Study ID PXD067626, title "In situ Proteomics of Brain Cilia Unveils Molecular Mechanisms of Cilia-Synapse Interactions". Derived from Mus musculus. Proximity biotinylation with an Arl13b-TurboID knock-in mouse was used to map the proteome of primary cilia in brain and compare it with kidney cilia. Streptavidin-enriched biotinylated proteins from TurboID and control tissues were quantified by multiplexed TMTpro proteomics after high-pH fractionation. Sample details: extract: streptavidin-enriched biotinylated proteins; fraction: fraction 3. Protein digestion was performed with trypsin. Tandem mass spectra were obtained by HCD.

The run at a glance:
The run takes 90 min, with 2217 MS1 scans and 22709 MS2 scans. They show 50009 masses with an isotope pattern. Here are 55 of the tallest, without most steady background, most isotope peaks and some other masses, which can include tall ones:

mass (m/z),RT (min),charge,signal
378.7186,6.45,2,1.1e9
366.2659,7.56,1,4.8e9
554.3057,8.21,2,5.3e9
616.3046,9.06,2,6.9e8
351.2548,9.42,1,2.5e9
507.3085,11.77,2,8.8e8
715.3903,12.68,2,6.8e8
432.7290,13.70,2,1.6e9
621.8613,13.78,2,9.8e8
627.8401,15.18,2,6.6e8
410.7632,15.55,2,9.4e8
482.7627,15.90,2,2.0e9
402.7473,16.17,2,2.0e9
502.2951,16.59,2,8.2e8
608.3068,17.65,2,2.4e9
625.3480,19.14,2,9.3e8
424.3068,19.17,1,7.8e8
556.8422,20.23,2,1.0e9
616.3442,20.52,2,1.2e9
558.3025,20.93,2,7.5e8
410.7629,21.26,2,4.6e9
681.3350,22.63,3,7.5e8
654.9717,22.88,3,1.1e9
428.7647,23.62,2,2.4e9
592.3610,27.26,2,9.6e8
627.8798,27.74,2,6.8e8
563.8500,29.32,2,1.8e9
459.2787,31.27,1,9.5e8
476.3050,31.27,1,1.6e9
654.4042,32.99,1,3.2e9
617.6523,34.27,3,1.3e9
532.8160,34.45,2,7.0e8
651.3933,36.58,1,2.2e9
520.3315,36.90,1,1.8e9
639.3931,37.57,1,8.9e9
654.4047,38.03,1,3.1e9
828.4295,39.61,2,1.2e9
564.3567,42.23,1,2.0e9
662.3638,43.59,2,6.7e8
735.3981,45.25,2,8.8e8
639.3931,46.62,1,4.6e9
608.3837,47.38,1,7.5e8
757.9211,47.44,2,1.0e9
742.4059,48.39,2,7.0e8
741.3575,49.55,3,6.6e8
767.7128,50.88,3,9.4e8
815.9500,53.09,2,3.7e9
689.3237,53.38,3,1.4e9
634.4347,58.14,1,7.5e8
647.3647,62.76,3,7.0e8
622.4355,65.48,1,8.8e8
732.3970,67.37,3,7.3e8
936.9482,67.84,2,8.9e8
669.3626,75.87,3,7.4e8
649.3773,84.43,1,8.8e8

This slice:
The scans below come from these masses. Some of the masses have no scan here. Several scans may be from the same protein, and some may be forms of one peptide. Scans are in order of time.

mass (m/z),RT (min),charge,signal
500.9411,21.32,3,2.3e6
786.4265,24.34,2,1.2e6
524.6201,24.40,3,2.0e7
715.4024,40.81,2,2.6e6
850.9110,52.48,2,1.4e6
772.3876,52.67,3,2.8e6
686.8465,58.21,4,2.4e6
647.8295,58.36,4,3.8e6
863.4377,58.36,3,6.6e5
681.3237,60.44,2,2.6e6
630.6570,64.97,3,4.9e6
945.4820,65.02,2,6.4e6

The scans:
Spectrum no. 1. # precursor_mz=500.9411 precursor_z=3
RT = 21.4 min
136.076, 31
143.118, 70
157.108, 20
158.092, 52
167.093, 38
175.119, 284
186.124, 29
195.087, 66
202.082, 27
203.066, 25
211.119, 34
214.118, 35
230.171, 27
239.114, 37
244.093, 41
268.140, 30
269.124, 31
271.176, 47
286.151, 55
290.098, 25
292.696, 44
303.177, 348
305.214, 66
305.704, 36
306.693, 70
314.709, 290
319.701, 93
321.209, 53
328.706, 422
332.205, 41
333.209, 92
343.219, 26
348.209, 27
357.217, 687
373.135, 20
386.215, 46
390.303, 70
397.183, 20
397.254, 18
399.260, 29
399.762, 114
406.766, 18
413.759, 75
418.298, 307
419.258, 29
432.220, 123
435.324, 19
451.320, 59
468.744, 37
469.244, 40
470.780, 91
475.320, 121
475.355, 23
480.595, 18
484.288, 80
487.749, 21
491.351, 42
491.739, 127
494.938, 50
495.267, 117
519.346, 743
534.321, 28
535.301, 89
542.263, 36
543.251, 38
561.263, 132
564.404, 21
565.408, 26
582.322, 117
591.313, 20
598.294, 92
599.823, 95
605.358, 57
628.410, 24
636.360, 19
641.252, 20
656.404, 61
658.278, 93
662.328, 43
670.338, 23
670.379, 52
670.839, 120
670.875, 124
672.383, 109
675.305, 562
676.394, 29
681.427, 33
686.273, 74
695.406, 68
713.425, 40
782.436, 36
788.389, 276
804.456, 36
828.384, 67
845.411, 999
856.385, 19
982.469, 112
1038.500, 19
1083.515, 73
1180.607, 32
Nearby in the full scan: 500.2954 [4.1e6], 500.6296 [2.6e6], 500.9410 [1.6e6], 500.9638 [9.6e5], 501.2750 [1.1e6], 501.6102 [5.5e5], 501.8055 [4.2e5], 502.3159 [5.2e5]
Identified fragments: y_1 (175.12) | y_2 (303.18) | y_3 (432.22) | y_4 (561.26) | y_5 (675.31) | y_6 (788.39) | y_7 (845.41) | y_8 (982.47) | y_8²⁺ (491.74) | y_9 (1083.52) | y_9²⁺ (542.26) | b_1 (418.30) | b_2 (519.35) | b_3 (656.40) | b_3²⁺ (328.71) | b_4 (713.43) | b_4²⁺ (357.22) | b_5²⁺ (413.76) | b_6²⁺ (470.78) | b_7²⁺ (535.30) | b_8²⁺ (599.82) | y_1-H2O (157.11) | y_1-NH3 (158.09) | y_2-NH3 (286.15) | y_4-H2O (543.25) | y_5-NH3 (658.28) | y_7-NH3 (828.38) | b_3-H2O²⁺ (319.70) | b_4-H2O²⁺ (348.21) | b_8-NH3²⁺ (591.31) | a_1 (390.30) | a_2 (491.35) | a_3 (628.41) | precursor-H2O³⁺ (494.94) | precursor-NH3³⁺ (495.27) | int. HG-CO (167.09) | int. HG (195.09) | int. TH-CO (211.12) | int. TH (239.11) | int. NE (244.09) | int. NEE (373.14) | tag ion (305.21)
Proposed sequence: [+304.2071]-LTHGLNEEQR
Est. probability: 99%
From: Importin-7 (Ipo7, Q9EPL8)

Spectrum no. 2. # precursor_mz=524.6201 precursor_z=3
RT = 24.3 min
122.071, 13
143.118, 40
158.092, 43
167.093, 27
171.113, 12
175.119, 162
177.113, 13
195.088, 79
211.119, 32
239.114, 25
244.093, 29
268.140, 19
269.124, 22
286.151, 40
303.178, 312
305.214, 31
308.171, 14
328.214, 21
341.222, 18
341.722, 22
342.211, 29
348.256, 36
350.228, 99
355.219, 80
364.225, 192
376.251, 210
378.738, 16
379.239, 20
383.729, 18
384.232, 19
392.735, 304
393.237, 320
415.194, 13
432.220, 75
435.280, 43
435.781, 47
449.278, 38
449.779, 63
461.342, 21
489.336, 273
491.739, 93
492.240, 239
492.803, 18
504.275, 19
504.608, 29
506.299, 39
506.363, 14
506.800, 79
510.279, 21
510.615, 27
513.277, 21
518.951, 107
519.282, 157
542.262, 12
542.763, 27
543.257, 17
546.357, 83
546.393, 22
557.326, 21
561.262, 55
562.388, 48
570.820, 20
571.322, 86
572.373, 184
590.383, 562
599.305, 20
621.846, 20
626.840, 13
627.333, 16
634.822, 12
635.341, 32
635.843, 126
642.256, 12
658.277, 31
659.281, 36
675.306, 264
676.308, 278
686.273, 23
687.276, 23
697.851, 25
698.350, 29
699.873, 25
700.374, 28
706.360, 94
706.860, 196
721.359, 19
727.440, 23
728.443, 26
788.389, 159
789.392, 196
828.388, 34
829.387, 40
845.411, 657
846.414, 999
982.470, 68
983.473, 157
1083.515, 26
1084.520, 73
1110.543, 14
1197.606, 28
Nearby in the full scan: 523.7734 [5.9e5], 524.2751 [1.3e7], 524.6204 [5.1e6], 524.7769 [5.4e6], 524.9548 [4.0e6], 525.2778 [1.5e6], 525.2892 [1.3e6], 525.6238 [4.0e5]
Compared with scan 1, the neutral mass is about 71.04 Da heavier. The peaks in common include that scan's y_4, y_5, y_6, y_7, y_8, y_8²⁺, y_9 and y_9²⁺. Moved by the same mass, divided by the ion's charge: that scan's b_1 to 489.34 (b_2 here), b_2 to 590.38 (b_3 here), b_3 to 727.44 (b_4 here), b_3²⁺ to 364.23 (b_4²⁺ here), b_4²⁺ to 392.74 (b_5²⁺ here).
Identified fragments: y_1 (175.12) | y_2 (303.18) | y_3 (432.22) | y_4 (561.26) | y_5 (675.31) | y_6 (788.39) | y_7 (845.41) | y_8 (982.47) | y_8²⁺ (491.74) | y_9 (1083.52) | y_9²⁺ (542.26) | b_1 (376.25) | b_2 (489.34) | b_3 (590.38) | b_4 (727.44) | b_4²⁺ (364.23) | b_5²⁺ (392.74) | b_6²⁺ (449.28) | b_7²⁺ (506.30) | b_8²⁺ (570.82) | b_9²⁺ (635.34) | y_1-NH3 (158.09) | y_2-NH3 (286.15) | y_3-NH3 (415.19) | y_4-H2O (543.26) | y_5-NH3 (658.28) | y_7-NH3 (828.39) | b_3-H2O (572.37) | b_4-H2O²⁺ (355.22) | b_5-H2O²⁺ (383.73) | a_1 (348.26) | a_2 (461.34) | a_3 (562.39) | int. GL-CO (143.12) | int. HG-CO (167.09) | int. GL (171.11) | int. HG (195.09) | int. TH-CO (211.12) | int. TH (239.11) | int. NE (244.09) | int. HGL (308.17) | tag ion (305.21)
Proposed sequence: [+304.2071]-ALTHGLNEEQR
Est. probability: 99%
From: Importin-7 (Ipo7, Q9EPL8)

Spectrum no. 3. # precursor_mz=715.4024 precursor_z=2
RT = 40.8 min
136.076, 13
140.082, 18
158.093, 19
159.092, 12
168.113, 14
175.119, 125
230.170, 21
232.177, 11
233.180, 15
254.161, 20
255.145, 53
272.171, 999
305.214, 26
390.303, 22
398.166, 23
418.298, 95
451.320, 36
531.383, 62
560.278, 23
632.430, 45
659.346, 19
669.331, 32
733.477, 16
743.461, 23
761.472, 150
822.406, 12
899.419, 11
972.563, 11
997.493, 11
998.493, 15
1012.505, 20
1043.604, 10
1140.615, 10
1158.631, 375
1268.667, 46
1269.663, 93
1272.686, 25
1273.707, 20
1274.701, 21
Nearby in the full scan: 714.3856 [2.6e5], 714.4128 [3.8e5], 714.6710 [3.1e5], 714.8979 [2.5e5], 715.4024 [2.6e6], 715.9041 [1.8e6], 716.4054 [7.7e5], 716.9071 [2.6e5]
Identified fragments: y_1 (175.12) | y_2 (272.17) | y_6 (669.33) | y_8 (899.42) | y_9 (1012.51) | b_1 (418.30) | b_2 (531.38) | b_3 (632.43) | b_4 (761.47) | b_6 (972.56) | b_7 (1043.60) | b_8 (1158.63) | y_1-NH3 (158.09) | y_2-H2O (254.16) | y_2-NH3 (255.15) | b_4-H2O (743.46) | b_8-H2O (1140.62) | a_1 (390.30) | a_4 (733.48) | int. PNAD (398.17) | tag ion (305.21)
Proposed sequence: [+304.2071]-ILTEPNADPR
Est. probability: 99%
From: Importin-7 (Ipo7, Q9EPL8)

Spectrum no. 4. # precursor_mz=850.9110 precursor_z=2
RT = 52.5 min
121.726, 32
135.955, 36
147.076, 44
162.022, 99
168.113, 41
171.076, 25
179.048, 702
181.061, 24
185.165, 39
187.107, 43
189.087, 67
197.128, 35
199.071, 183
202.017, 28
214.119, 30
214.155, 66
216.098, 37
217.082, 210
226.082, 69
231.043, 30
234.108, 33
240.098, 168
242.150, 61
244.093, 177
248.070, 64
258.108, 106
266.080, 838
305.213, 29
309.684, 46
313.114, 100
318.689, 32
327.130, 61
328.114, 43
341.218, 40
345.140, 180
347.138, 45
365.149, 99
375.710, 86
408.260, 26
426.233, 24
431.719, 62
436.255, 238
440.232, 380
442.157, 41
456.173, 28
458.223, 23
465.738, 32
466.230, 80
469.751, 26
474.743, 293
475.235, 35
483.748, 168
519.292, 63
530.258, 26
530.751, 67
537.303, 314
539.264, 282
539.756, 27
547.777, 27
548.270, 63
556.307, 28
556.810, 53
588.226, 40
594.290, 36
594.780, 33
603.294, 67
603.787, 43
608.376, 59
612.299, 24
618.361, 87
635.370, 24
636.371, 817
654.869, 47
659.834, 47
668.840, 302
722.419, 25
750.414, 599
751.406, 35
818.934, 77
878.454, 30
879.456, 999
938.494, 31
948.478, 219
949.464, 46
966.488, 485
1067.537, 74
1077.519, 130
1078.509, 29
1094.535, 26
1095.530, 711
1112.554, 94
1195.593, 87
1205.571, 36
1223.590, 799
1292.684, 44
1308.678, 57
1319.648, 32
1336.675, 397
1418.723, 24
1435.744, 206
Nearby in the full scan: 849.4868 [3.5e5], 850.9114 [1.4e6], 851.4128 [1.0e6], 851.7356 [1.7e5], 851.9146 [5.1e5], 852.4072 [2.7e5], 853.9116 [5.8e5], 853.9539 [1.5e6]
Identified fragments: y_1 (179.05) | y_2 (266.08) | y_3 (365.15) | b_1 (436.26) | b_2 (537.30) | b_3 (636.37) | b_4 (750.41) | b_5 (879.46) | b_6 (966.49) | b_7 (1095.53) | b_8 (1223.59) | b_9 (1336.68) | b_10 (1435.74) | y_2-H2O (248.07) | y_3-H2O (347.14) | b_2-H2O (519.29) | b_3-H2O (618.36) | b_6-H2O (948.48) | b_6-NH3 (949.46) | b_7-H2O (1077.52) | b_7-NH3 (1078.51) | b_8-H2O (1205.57) | b_9-NH3 (1319.65) | b_10-NH3 (1418.72) | a_1 (408.26) | a_3 (608.38) | a_4 (722.42) | a_6 (938.49) | a_7 (1067.54) | a_8 (1195.59) | a_9 (1308.68) | int. VS (187.11) | int. ES-CO (189.09) | int. ES-H2O (199.07) | int. VN (214.12) | int. QL-CO (214.16) | int. NE-CO (216.10) | int. ES (217.08) | int. NE-H2O (226.08) | int. EQ-H2O (240.10) | int. QL (242.15) | int. NE (244.09) | int. EQ (258.11) | int. SEQ-H2O (327.13) | int. QLV (341.22) | int. SEQ (345.14) | int. SEQL (458.22) | tag ion (305.21)
Proposed sequence: [+304.2071]-MTVNESEQLVSC[+57.0215]
Est. probability: 99%
From: WD repeat-containing protein 1 (Wdr1, O88342)

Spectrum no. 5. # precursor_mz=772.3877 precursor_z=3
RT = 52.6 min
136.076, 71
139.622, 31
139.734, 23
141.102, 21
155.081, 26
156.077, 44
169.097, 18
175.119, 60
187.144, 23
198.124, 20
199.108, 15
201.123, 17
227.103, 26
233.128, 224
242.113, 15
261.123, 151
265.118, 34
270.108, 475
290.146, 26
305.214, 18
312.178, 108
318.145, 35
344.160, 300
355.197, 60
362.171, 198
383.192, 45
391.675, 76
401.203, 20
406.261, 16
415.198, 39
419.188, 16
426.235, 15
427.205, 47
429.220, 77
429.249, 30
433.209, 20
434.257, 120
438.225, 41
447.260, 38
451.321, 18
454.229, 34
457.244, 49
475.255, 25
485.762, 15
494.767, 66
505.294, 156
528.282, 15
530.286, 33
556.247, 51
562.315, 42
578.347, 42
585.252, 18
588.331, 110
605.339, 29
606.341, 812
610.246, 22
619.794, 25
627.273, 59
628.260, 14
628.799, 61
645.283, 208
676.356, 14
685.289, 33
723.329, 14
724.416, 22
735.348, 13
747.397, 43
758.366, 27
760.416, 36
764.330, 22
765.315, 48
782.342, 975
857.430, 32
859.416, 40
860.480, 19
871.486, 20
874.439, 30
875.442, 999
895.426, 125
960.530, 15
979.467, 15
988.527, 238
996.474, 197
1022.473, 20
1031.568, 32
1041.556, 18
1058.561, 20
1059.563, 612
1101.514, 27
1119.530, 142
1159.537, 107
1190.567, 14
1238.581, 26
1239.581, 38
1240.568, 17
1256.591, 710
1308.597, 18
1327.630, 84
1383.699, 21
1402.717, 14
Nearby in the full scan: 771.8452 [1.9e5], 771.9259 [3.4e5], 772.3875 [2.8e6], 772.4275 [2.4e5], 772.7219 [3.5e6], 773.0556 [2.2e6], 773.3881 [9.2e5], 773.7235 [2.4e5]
Identified fragments: y_1 (156.08) | y_2 (312.18) | y_3 (427.21) | y_4 (556.25) | y_5 (685.29) | y_6 (782.34) | y_6²⁺ (391.68) | y_7 (895.43) | y_8 (996.47) | y_9 (1159.54) | y_10 (1256.59) | y_10²⁺ (628.80) | y_11 (1327.63) | b_1 (434.26) | b_2 (505.29) | b_3 (606.34) | b_5 (760.42) | b_6 (875.44) | b_7 (988.53) | b_8 (1059.56) | y_6-H2O (764.33) | y_6-NH3 (765.32) | y_10-H2O (1238.58) | y_10-H2O²⁺ (619.79) | b_3-H2O (588.33) | b_6-H2O (857.43) | b_8-H2O (1041.56) | b_11-H2O (1402.72) | a_1 (406.26) | a_3 (578.35) | a_7 (960.53) | a_8 (1031.57) | int. AP-CO (141.10) | int. PG (155.08) | int. AP (169.10) | int. TP (199.11) | int. PE (227.10) | int. PY-CO (233.13) | int. PY (261.12) | int. YT (265.12) | int. PGD (270.11) | int. PYT-H2O (344.16) | int. PYT (362.17) | int. PGDI (383.19) | int. APYT (433.21) | int. PGDIA (454.23) | int. PYTI (475.26) | int. PEEDR (627.27) | Imm-Y (136.08) | tag ion (305.21) | y_10-H2O 13C (1239.58)
Proposed sequence: [+304.2071]-EATPGDIAPYTIPEEDRH
Est. probability: 99%
From: Importin-7 (Ipo7, Q9EPL8)

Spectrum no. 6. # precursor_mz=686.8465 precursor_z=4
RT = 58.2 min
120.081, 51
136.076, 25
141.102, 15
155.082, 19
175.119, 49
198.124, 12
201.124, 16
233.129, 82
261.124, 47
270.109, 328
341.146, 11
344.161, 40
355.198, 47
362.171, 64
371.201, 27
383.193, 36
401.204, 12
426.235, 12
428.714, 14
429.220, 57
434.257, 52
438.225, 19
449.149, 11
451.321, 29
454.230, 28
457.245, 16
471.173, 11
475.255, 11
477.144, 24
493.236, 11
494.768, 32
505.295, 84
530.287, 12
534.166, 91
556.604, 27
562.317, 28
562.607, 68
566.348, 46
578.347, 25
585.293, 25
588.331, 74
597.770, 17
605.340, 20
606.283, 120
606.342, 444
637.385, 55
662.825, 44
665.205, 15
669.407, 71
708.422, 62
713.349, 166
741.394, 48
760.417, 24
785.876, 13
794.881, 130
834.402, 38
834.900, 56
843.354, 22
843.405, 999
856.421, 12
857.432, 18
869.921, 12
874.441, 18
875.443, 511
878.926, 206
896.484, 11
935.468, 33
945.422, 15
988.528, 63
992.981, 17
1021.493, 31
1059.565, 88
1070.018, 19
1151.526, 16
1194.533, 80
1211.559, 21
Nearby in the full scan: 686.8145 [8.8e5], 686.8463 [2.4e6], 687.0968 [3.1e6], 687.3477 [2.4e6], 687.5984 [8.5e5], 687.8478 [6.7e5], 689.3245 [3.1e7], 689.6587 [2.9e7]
Relative to scan 5, the neutral mass is about 429.22 Da heavier. Recurring here: that scan's b_1, b_2, b_3, b_5, b_6, b_7 and b_8. Shifted by that mass, divided by the ion's charge: that scan's y_1 to 585.29 (y_4 here), y_2 to 741.39 (y_5 here), y_3 to 856.42 (y_6 here), y_6 to 1211.56 (y_9 here), y_6²⁺ to 606.28 (y_9²⁺ here).
Identified fragments: y_1 (175.12) | y_4 (585.29) | y_5 (741.39) | y_5²⁺ (371.20) | y_6 (856.42) | y_6²⁺ (428.71) | y_7²⁺ (493.24) | y_9 (1211.56) | y_9²⁺ (606.28) | y_10²⁺ (662.83) | y_11²⁺ (713.35) | y_12²⁺ (794.88) | y_13²⁺ (843.41) | y_13³⁺ (562.61) | y_14²⁺ (878.93) | y_15²⁺ (935.47) | y_16²⁺ (992.98) | y_17²⁺ (1021.49) | y_18²⁺ (1070.02) | b_1 (434.26) | b_2 (505.30) | b_3 (606.34) | b_5 (760.42) | b_6 (875.44) | b_7 (988.53) | b_8 (1059.57) | y_9-NH3 (1194.53) | y_9-NH3²⁺ (597.77) | y_12-H2O²⁺ (785.88) | y_13-H2O²⁺ (834.40) | y_13-NH3²⁺ (834.90) | y_14-H2O²⁺ (869.92) | b_3-H2O (588.33) | a_3 (578.35) | int. PG (155.08) | int. PY-CO (233.13) | int. PY (261.12) | int. PGD (270.11) | int. PYT-H2O (344.16) | int. PYT (362.17) | int. PGDI (383.19) | int. PGDIA (454.23) | int. PEED (471.17) | int. PYTI (475.26) | Imm-Y (136.08)
Proposed sequence: [+304.2071]-EATPGDIAPYTIPEEDRHC[+57.0215]IR
Est. probability: 99%
From: Importin-7 (Ipo7, Q9EPL8)

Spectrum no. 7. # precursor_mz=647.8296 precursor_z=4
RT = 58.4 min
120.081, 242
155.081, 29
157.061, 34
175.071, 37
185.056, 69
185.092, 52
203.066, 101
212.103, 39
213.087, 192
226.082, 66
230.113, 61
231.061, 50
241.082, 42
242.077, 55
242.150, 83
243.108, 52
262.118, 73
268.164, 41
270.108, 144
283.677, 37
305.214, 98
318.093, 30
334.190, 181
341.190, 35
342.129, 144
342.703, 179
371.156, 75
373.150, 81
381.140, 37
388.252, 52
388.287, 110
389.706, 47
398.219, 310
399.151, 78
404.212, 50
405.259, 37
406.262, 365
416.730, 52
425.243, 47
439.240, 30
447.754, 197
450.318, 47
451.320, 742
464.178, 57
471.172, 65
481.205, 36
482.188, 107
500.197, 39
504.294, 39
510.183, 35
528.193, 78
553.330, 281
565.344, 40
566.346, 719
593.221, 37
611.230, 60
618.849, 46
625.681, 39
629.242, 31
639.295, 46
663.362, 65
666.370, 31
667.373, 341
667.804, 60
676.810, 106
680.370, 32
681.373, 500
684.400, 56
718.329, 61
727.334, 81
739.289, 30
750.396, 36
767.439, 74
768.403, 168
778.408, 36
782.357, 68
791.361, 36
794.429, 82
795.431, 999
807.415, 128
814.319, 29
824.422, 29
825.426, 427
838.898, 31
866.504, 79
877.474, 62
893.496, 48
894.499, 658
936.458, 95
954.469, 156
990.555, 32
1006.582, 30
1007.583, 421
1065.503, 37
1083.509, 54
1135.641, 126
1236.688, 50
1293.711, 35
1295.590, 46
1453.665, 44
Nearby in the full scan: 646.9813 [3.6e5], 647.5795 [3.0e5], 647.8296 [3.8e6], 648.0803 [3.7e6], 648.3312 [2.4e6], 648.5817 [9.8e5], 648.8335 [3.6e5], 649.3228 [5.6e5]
Identified fragments: y_1 (451.32) | y_2 (566.35) | y_2²⁺ (283.68) | y_3 (681.37) | y_3²⁺ (341.19) | y_4 (768.40) | y_5 (825.43) | y_6 (954.47) | y_7 (1083.51) | y_9 (1295.59) | y_10²⁺ (676.81) | y_11 (1453.67) | y_11²⁺ (727.33) | y_12²⁺ (791.36) | b_1 (406.26) | b_2 (553.33) | b_3 (667.37) | b_4 (795.43) | b_5 (894.50) | b_6 (1007.58) | b_7 (1135.64) | b_8 (1236.69) | b_9 (1293.71) | y_3-H2O (663.36) | y_4-H2O (750.40) | y_5-H2O (807.42) | y_5-H2O²⁺ (404.21) | y_6-H2O (936.46) | y_7-H2O (1065.50) | y_9-H2O²⁺ (639.30) | y_10-H2O²⁺ (667.80) | y_11-H2O²⁺ (718.33) | y_12-H2O²⁺ (782.36) | y_13-H2O²⁺ (838.90) | b_4-NH3 (778.41) | b_5-NH3 (877.47) | b_6-NH3 (990.56) | a_4 (767.44) | a_5 (866.50) | int. GP (155.08) | int. SD-CO (175.07) | int. SD-H2O (185.06) | int. PD-CO (185.09) | int. SD (203.07) | int. QT-H2O (212.10) | int. PD (213.09) | int. QT (230.11) | int. DD (231.06) | int. IQ (242.15) | int. NQ (243.11) | int. FN (262.12) | int. GPD (270.11) | int. SDD (318.09) | int. PDE (342.13) | int. TGPD (371.16) | int. GPDE (399.15) | int. PDEE (471.17) | int. PDEEG (528.19) | Imm-F (120.08) | tag ion (305.21)
Proposed sequence: [+304.2071]-TFNQVIQTGPDEEGSDDK[+304.2071]
Est. probability: 99%
From: Importin-7 (Ipo7, Q9EPL8)

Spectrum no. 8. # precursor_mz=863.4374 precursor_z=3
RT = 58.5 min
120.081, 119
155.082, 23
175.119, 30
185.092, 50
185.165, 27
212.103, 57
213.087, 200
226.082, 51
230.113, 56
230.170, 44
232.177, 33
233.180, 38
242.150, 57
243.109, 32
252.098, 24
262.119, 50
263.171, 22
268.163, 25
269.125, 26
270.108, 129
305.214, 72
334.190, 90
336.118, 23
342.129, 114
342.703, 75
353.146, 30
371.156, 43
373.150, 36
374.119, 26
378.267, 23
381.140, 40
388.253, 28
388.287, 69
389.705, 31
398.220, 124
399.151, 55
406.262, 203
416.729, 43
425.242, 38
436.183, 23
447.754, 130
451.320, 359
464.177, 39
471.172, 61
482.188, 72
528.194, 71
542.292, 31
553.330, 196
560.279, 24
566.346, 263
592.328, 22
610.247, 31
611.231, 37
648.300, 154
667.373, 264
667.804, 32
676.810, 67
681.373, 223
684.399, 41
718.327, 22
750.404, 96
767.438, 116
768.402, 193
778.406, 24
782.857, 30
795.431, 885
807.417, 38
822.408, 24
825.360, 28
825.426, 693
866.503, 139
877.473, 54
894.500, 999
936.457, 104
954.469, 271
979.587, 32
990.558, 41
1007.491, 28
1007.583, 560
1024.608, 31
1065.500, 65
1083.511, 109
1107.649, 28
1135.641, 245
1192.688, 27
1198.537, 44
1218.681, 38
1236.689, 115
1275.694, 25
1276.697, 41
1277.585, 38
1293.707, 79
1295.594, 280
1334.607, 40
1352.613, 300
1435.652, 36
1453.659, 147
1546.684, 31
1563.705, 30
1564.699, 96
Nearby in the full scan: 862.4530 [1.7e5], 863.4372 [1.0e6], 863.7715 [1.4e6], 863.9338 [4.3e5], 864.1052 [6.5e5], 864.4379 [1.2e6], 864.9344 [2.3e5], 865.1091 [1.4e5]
The same neutral mass as scan 7, in a different charge state and at about the same time. Recurring here: that scan's y_3, y_4, y_5, y_6, y_7, y_9, y_10²⁺ and y_11.
Identified fragments: y_1 (451.32) | y_2 (566.35) | y_3 (681.37) | y_4 (768.40) | y_5 (825.43) | y_6 (954.47) | y_7 (1083.51) | y_8 (1198.54) | y_9 (1295.59) | y_9²⁺ (648.30) | y_10 (1352.61) | y_10²⁺ (676.81) | y_11 (1453.66) | b_1 (406.26) | b_2 (553.33) | b_3 (667.37) | b_4 (795.43) | b_5 (894.50) | b_6 (1007.58) | b_7 (1135.64) | b_8 (1236.69) | b_9 (1293.71) | y_5-H2O (807.42) | y_6-H2O (936.46) | y_7-H2O (1065.50) | y_9-H2O (1277.59) | y_10-H2O (1334.61) | y_10-H2O²⁺ (667.80) | y_11-H2O (1435.65) | y_11-H2O²⁺ (718.33) | y_12-H2O (1563.71) | y_12-NH3 (1564.70) | y_12-NH3²⁺ (782.86) | b_4-NH3 (778.41) | b_5-NH3 (877.47) | b_6-NH3 (990.56) | b_8-H2O (1218.68) | b_9-H2O (1275.69) | a_1 (378.27) | a_4 (767.44) | a_5 (866.50) | a_6 (979.59) | a_7 (1107.65) | int. GP (155.08) | int. PD-CO (185.09) | int. QT-H2O (212.10) | int. PD (213.09) | int. QT (230.11) | int. IQ (242.15) | int. NQ (243.11) | int. FN (262.12) | int. GPD (270.11) | int. PDE (342.13) | int. TGPD (371.16) | int. DEE (374.12) | int. GPDE (399.15) | int. PDEE (471.17) | int. PDEEG (528.19) | Imm-F (120.08) | tag ion (305.21)
Proposed sequence: [+304.2071]-TFNQVIQTGPDEEGSDDK[+304.2071]
Est. probability: 99%
From: Importin-7 (Ipo7, Q9EPL8)

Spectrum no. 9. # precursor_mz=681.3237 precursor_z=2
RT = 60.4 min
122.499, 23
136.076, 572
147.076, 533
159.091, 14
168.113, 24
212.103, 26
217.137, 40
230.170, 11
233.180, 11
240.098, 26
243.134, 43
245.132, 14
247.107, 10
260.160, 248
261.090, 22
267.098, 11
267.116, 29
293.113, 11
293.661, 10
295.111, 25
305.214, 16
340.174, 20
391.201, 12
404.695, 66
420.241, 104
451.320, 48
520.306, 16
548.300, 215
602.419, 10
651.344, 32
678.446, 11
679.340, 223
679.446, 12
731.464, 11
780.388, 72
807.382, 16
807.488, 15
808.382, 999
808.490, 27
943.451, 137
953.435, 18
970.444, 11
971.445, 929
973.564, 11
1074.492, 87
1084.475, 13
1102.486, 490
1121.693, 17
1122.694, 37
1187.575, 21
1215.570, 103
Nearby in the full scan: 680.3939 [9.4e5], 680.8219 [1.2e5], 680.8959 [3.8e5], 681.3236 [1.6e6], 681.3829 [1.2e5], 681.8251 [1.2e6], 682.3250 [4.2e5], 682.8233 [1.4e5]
Identified fragments: y_1 (147.08) | y_2 (260.16) | y_3 (391.20) | b_1 (420.24) | b_2 (548.30) | b_3 (679.34) | b_4 (808.38) | b_5 (971.45) | b_6 (1102.49) | b_7 (1215.57) | y_2-NH3 (243.13) | b_5-H2O (953.44) | b_6-H2O (1084.48) | a_2 (520.31) | a_3 (651.34) | a_4 (780.39) | a_5 (943.45) | a_6 (1074.49) | a_7 (1187.58) | int. ML-CO (217.14) | int. ML (245.13) | int. ME (261.09) | int. YM-CO (267.12) | int. EY (293.11) | int. YM (295.11) | Imm-Y (136.08) | tag ion (305.21)
Proposed sequence: [+304.2071]-DQMEYMLQ
Est. probability: 99%
From: Importin-7 (Ipo7, Q9EPL8)

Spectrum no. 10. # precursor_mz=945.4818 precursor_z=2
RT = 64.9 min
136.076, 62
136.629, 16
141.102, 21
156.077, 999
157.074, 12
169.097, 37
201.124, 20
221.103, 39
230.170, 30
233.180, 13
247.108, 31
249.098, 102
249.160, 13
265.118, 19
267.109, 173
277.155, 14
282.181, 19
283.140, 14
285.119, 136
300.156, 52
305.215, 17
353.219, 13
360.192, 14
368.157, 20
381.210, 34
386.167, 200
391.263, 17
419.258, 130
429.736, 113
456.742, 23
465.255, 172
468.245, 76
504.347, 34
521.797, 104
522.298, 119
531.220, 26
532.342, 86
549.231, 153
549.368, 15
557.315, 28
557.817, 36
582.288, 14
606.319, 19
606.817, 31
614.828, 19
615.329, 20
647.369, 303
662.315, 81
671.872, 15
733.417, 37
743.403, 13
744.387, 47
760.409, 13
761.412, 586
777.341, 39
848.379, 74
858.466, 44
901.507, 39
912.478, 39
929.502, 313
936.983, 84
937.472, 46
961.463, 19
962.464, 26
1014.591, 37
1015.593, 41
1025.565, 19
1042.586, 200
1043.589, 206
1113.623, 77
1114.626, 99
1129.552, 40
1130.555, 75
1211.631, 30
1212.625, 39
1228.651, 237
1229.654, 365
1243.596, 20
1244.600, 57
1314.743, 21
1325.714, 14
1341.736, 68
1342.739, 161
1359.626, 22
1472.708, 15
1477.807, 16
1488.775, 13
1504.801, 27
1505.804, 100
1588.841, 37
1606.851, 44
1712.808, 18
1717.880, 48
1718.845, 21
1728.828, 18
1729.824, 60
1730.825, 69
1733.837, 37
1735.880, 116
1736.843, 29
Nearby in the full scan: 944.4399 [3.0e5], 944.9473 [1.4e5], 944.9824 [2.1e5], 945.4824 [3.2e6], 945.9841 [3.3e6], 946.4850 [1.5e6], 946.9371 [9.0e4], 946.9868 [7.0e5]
Identified fragments: y_1 (156.08) | y_2 (285.12) | y_3 (386.17) | y_4 (549.23) | y_5 (662.32) | y_6 (777.34) | y_7 (848.38) | y_8 (961.46) | y_10 (1129.55) | y_11 (1243.60) | b_1 (419.26) | b_2 (532.34) | b_3 (647.37) | b_4 (761.41) | b_5 (858.47) | b_6 (929.50) | b_7 (1042.59) | b_8 (1113.62) | b_9 (1228.65) | b_10 (1341.74) | b_11 (1504.80) | y_2-H2O (267.11) | y_3-H2O (368.16) | y_4-H2O (531.22) | b_4-H2O (743.40) | b_4-NH3 (744.39) | b_6-NH3 (912.48) | b_7-NH3 (1025.57) | b_9-NH3 (1211.63) | a_1 (391.26) | a_2 (504.35) | a_4 (733.42) | a_6 (901.51) | a_7 (1014.59) | int. PA-CO (141.10) | int. PA (169.10) | int. YT-H2O (247.11) | int. IY-CO (249.16) | int. YT (265.12) | int. IY (277.16) | int. PAI (282.18) | int. NPA (283.14) | int. IAD (300.16) | int. PAIA (353.22) | int. PAIAD (468.25) | Imm-Y (136.08) | tag ion (305.22) | a_7 13C (1015.59) | b_7 13C (1043.59) | b_8 13C (1114.63) | b_9-NH3 13C (1212.63)
Proposed sequence: [+304.2071]-NIDNPAIADIYTEH
Est. probability: 99%
From: WD repeat-containing protein 1 (Wdr1, O88342)

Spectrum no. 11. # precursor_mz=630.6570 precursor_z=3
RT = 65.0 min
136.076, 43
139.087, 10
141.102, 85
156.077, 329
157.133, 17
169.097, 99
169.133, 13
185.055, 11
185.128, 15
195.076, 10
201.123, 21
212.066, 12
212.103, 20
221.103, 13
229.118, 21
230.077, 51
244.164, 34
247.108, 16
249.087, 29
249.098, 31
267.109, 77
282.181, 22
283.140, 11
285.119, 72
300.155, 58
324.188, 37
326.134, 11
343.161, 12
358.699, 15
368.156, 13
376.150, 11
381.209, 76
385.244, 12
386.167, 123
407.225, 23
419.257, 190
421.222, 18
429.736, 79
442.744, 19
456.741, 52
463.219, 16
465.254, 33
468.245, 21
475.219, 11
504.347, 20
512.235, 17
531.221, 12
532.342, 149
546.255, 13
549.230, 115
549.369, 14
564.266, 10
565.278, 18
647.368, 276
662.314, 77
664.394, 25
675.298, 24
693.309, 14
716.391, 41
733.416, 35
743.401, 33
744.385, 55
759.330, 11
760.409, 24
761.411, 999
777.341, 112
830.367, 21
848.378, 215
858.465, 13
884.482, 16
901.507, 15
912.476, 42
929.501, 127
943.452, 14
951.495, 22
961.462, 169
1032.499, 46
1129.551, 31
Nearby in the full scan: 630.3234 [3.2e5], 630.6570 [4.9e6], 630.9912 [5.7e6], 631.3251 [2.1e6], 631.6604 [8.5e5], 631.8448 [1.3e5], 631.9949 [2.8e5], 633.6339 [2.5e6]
Same neutral mass as scan 10, in a different charge state and at about the same time. Recurring here: scan 10's y_2, y_3, y_4, y_5, y_6, y_7, y_8 and y_10.
Identified fragments: y_1 (156.08) | y_2 (285.12) | y_3 (386.17) | y_4 (549.23) | y_5 (662.31) | y_6 (777.34) | y_7 (848.38) | y_8 (961.46) | y_9 (1032.50) | y_10 (1129.55) | y_10²⁺ (565.28) | b_1 (419.26) | b_2 (532.34) | b_3 (647.37) | b_4 (761.41) | b_5 (858.47) | b_6 (929.50) | y_2-H2O (267.11) | y_3-H2O (368.16) | y_4-H2O (531.22) | y_6-H2O (759.33) | y_7-H2O (830.37) | y_8-H2O (943.45) | b_4-H2O (743.40) | b_4-NH3 (744.39) | b_6-NH3 (912.48) | a_2 (504.35) | a_4 (733.42) | a_6 (901.51) | int. PA-CO (141.10) | int. AI-CO (157.13) | int. PA (169.10) | int. AI (185.13) | int. ID-CO (201.12) | int. NP (212.10) | int. ID (229.12) | int. DN (230.08) | int. PAI (282.18) | int. NPA (283.14) | int. IAD (300.16) | int. IDN (343.16) | int. ADIY (463.22) | int. PAIAD (468.25) | Imm-Y (136.08)
Proposed sequence: [+304.2071]-NIDNPAIADIYTEH
Est. probability: 99%
From: WD repeat-containing protein 1 (Wdr1, O88342)

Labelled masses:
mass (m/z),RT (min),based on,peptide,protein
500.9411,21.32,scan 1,[+304.2071]-LTHGLNEEQR,Ipo7
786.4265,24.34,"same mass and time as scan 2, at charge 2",[+304.2071]-ALTHGLNEEQR,Ipo7
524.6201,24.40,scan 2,[+304.2071]-ALTHGLNEEQR,Ipo7
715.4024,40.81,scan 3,[+304.2071]-ILTEPNADPR,Ipo7
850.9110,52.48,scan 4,[+304.2071]-MTVNESEQLVSC[+57.0215],Wdr1
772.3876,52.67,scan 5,[+304.2071]-EATPGDIAPYTIPEEDRH,Ipo7
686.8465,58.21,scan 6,[+304.2071]-EATPGDIAPYTIPEEDRHC[+57.0215]IR,Ipo7
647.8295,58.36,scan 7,[+304.2071]-TFNQVIQTGPDEEGSDDK[+304.2071],Ipo7
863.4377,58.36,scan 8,[+304.2071]-TFNQVIQTGPDEEGSDDK[+304.2071],Ipo7
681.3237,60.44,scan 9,[+304.2071]-DQMEYMLQ,Ipo7
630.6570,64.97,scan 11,[+304.2071]-NIDNPAIADIYTEH,Wdr1
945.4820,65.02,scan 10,[+304.2071]-NIDNPAIADIYTEH,Wdr1

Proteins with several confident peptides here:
- Scans 1, 2, 3, 5, 6, 7, 8 and 9: 7 peptides of Importin-7 (Ipo7, Q9EPL8). These scans cover residues 72-92, 418-427, 451-458, 587-604 and 979-989 of its 1038 residues.
- Scans 4, 10 and 11: 2 peptides of WD repeat-containing protein 1 (Wdr1, O88342). These scans cover residues 44-57 and 371-382 of its 606 residues.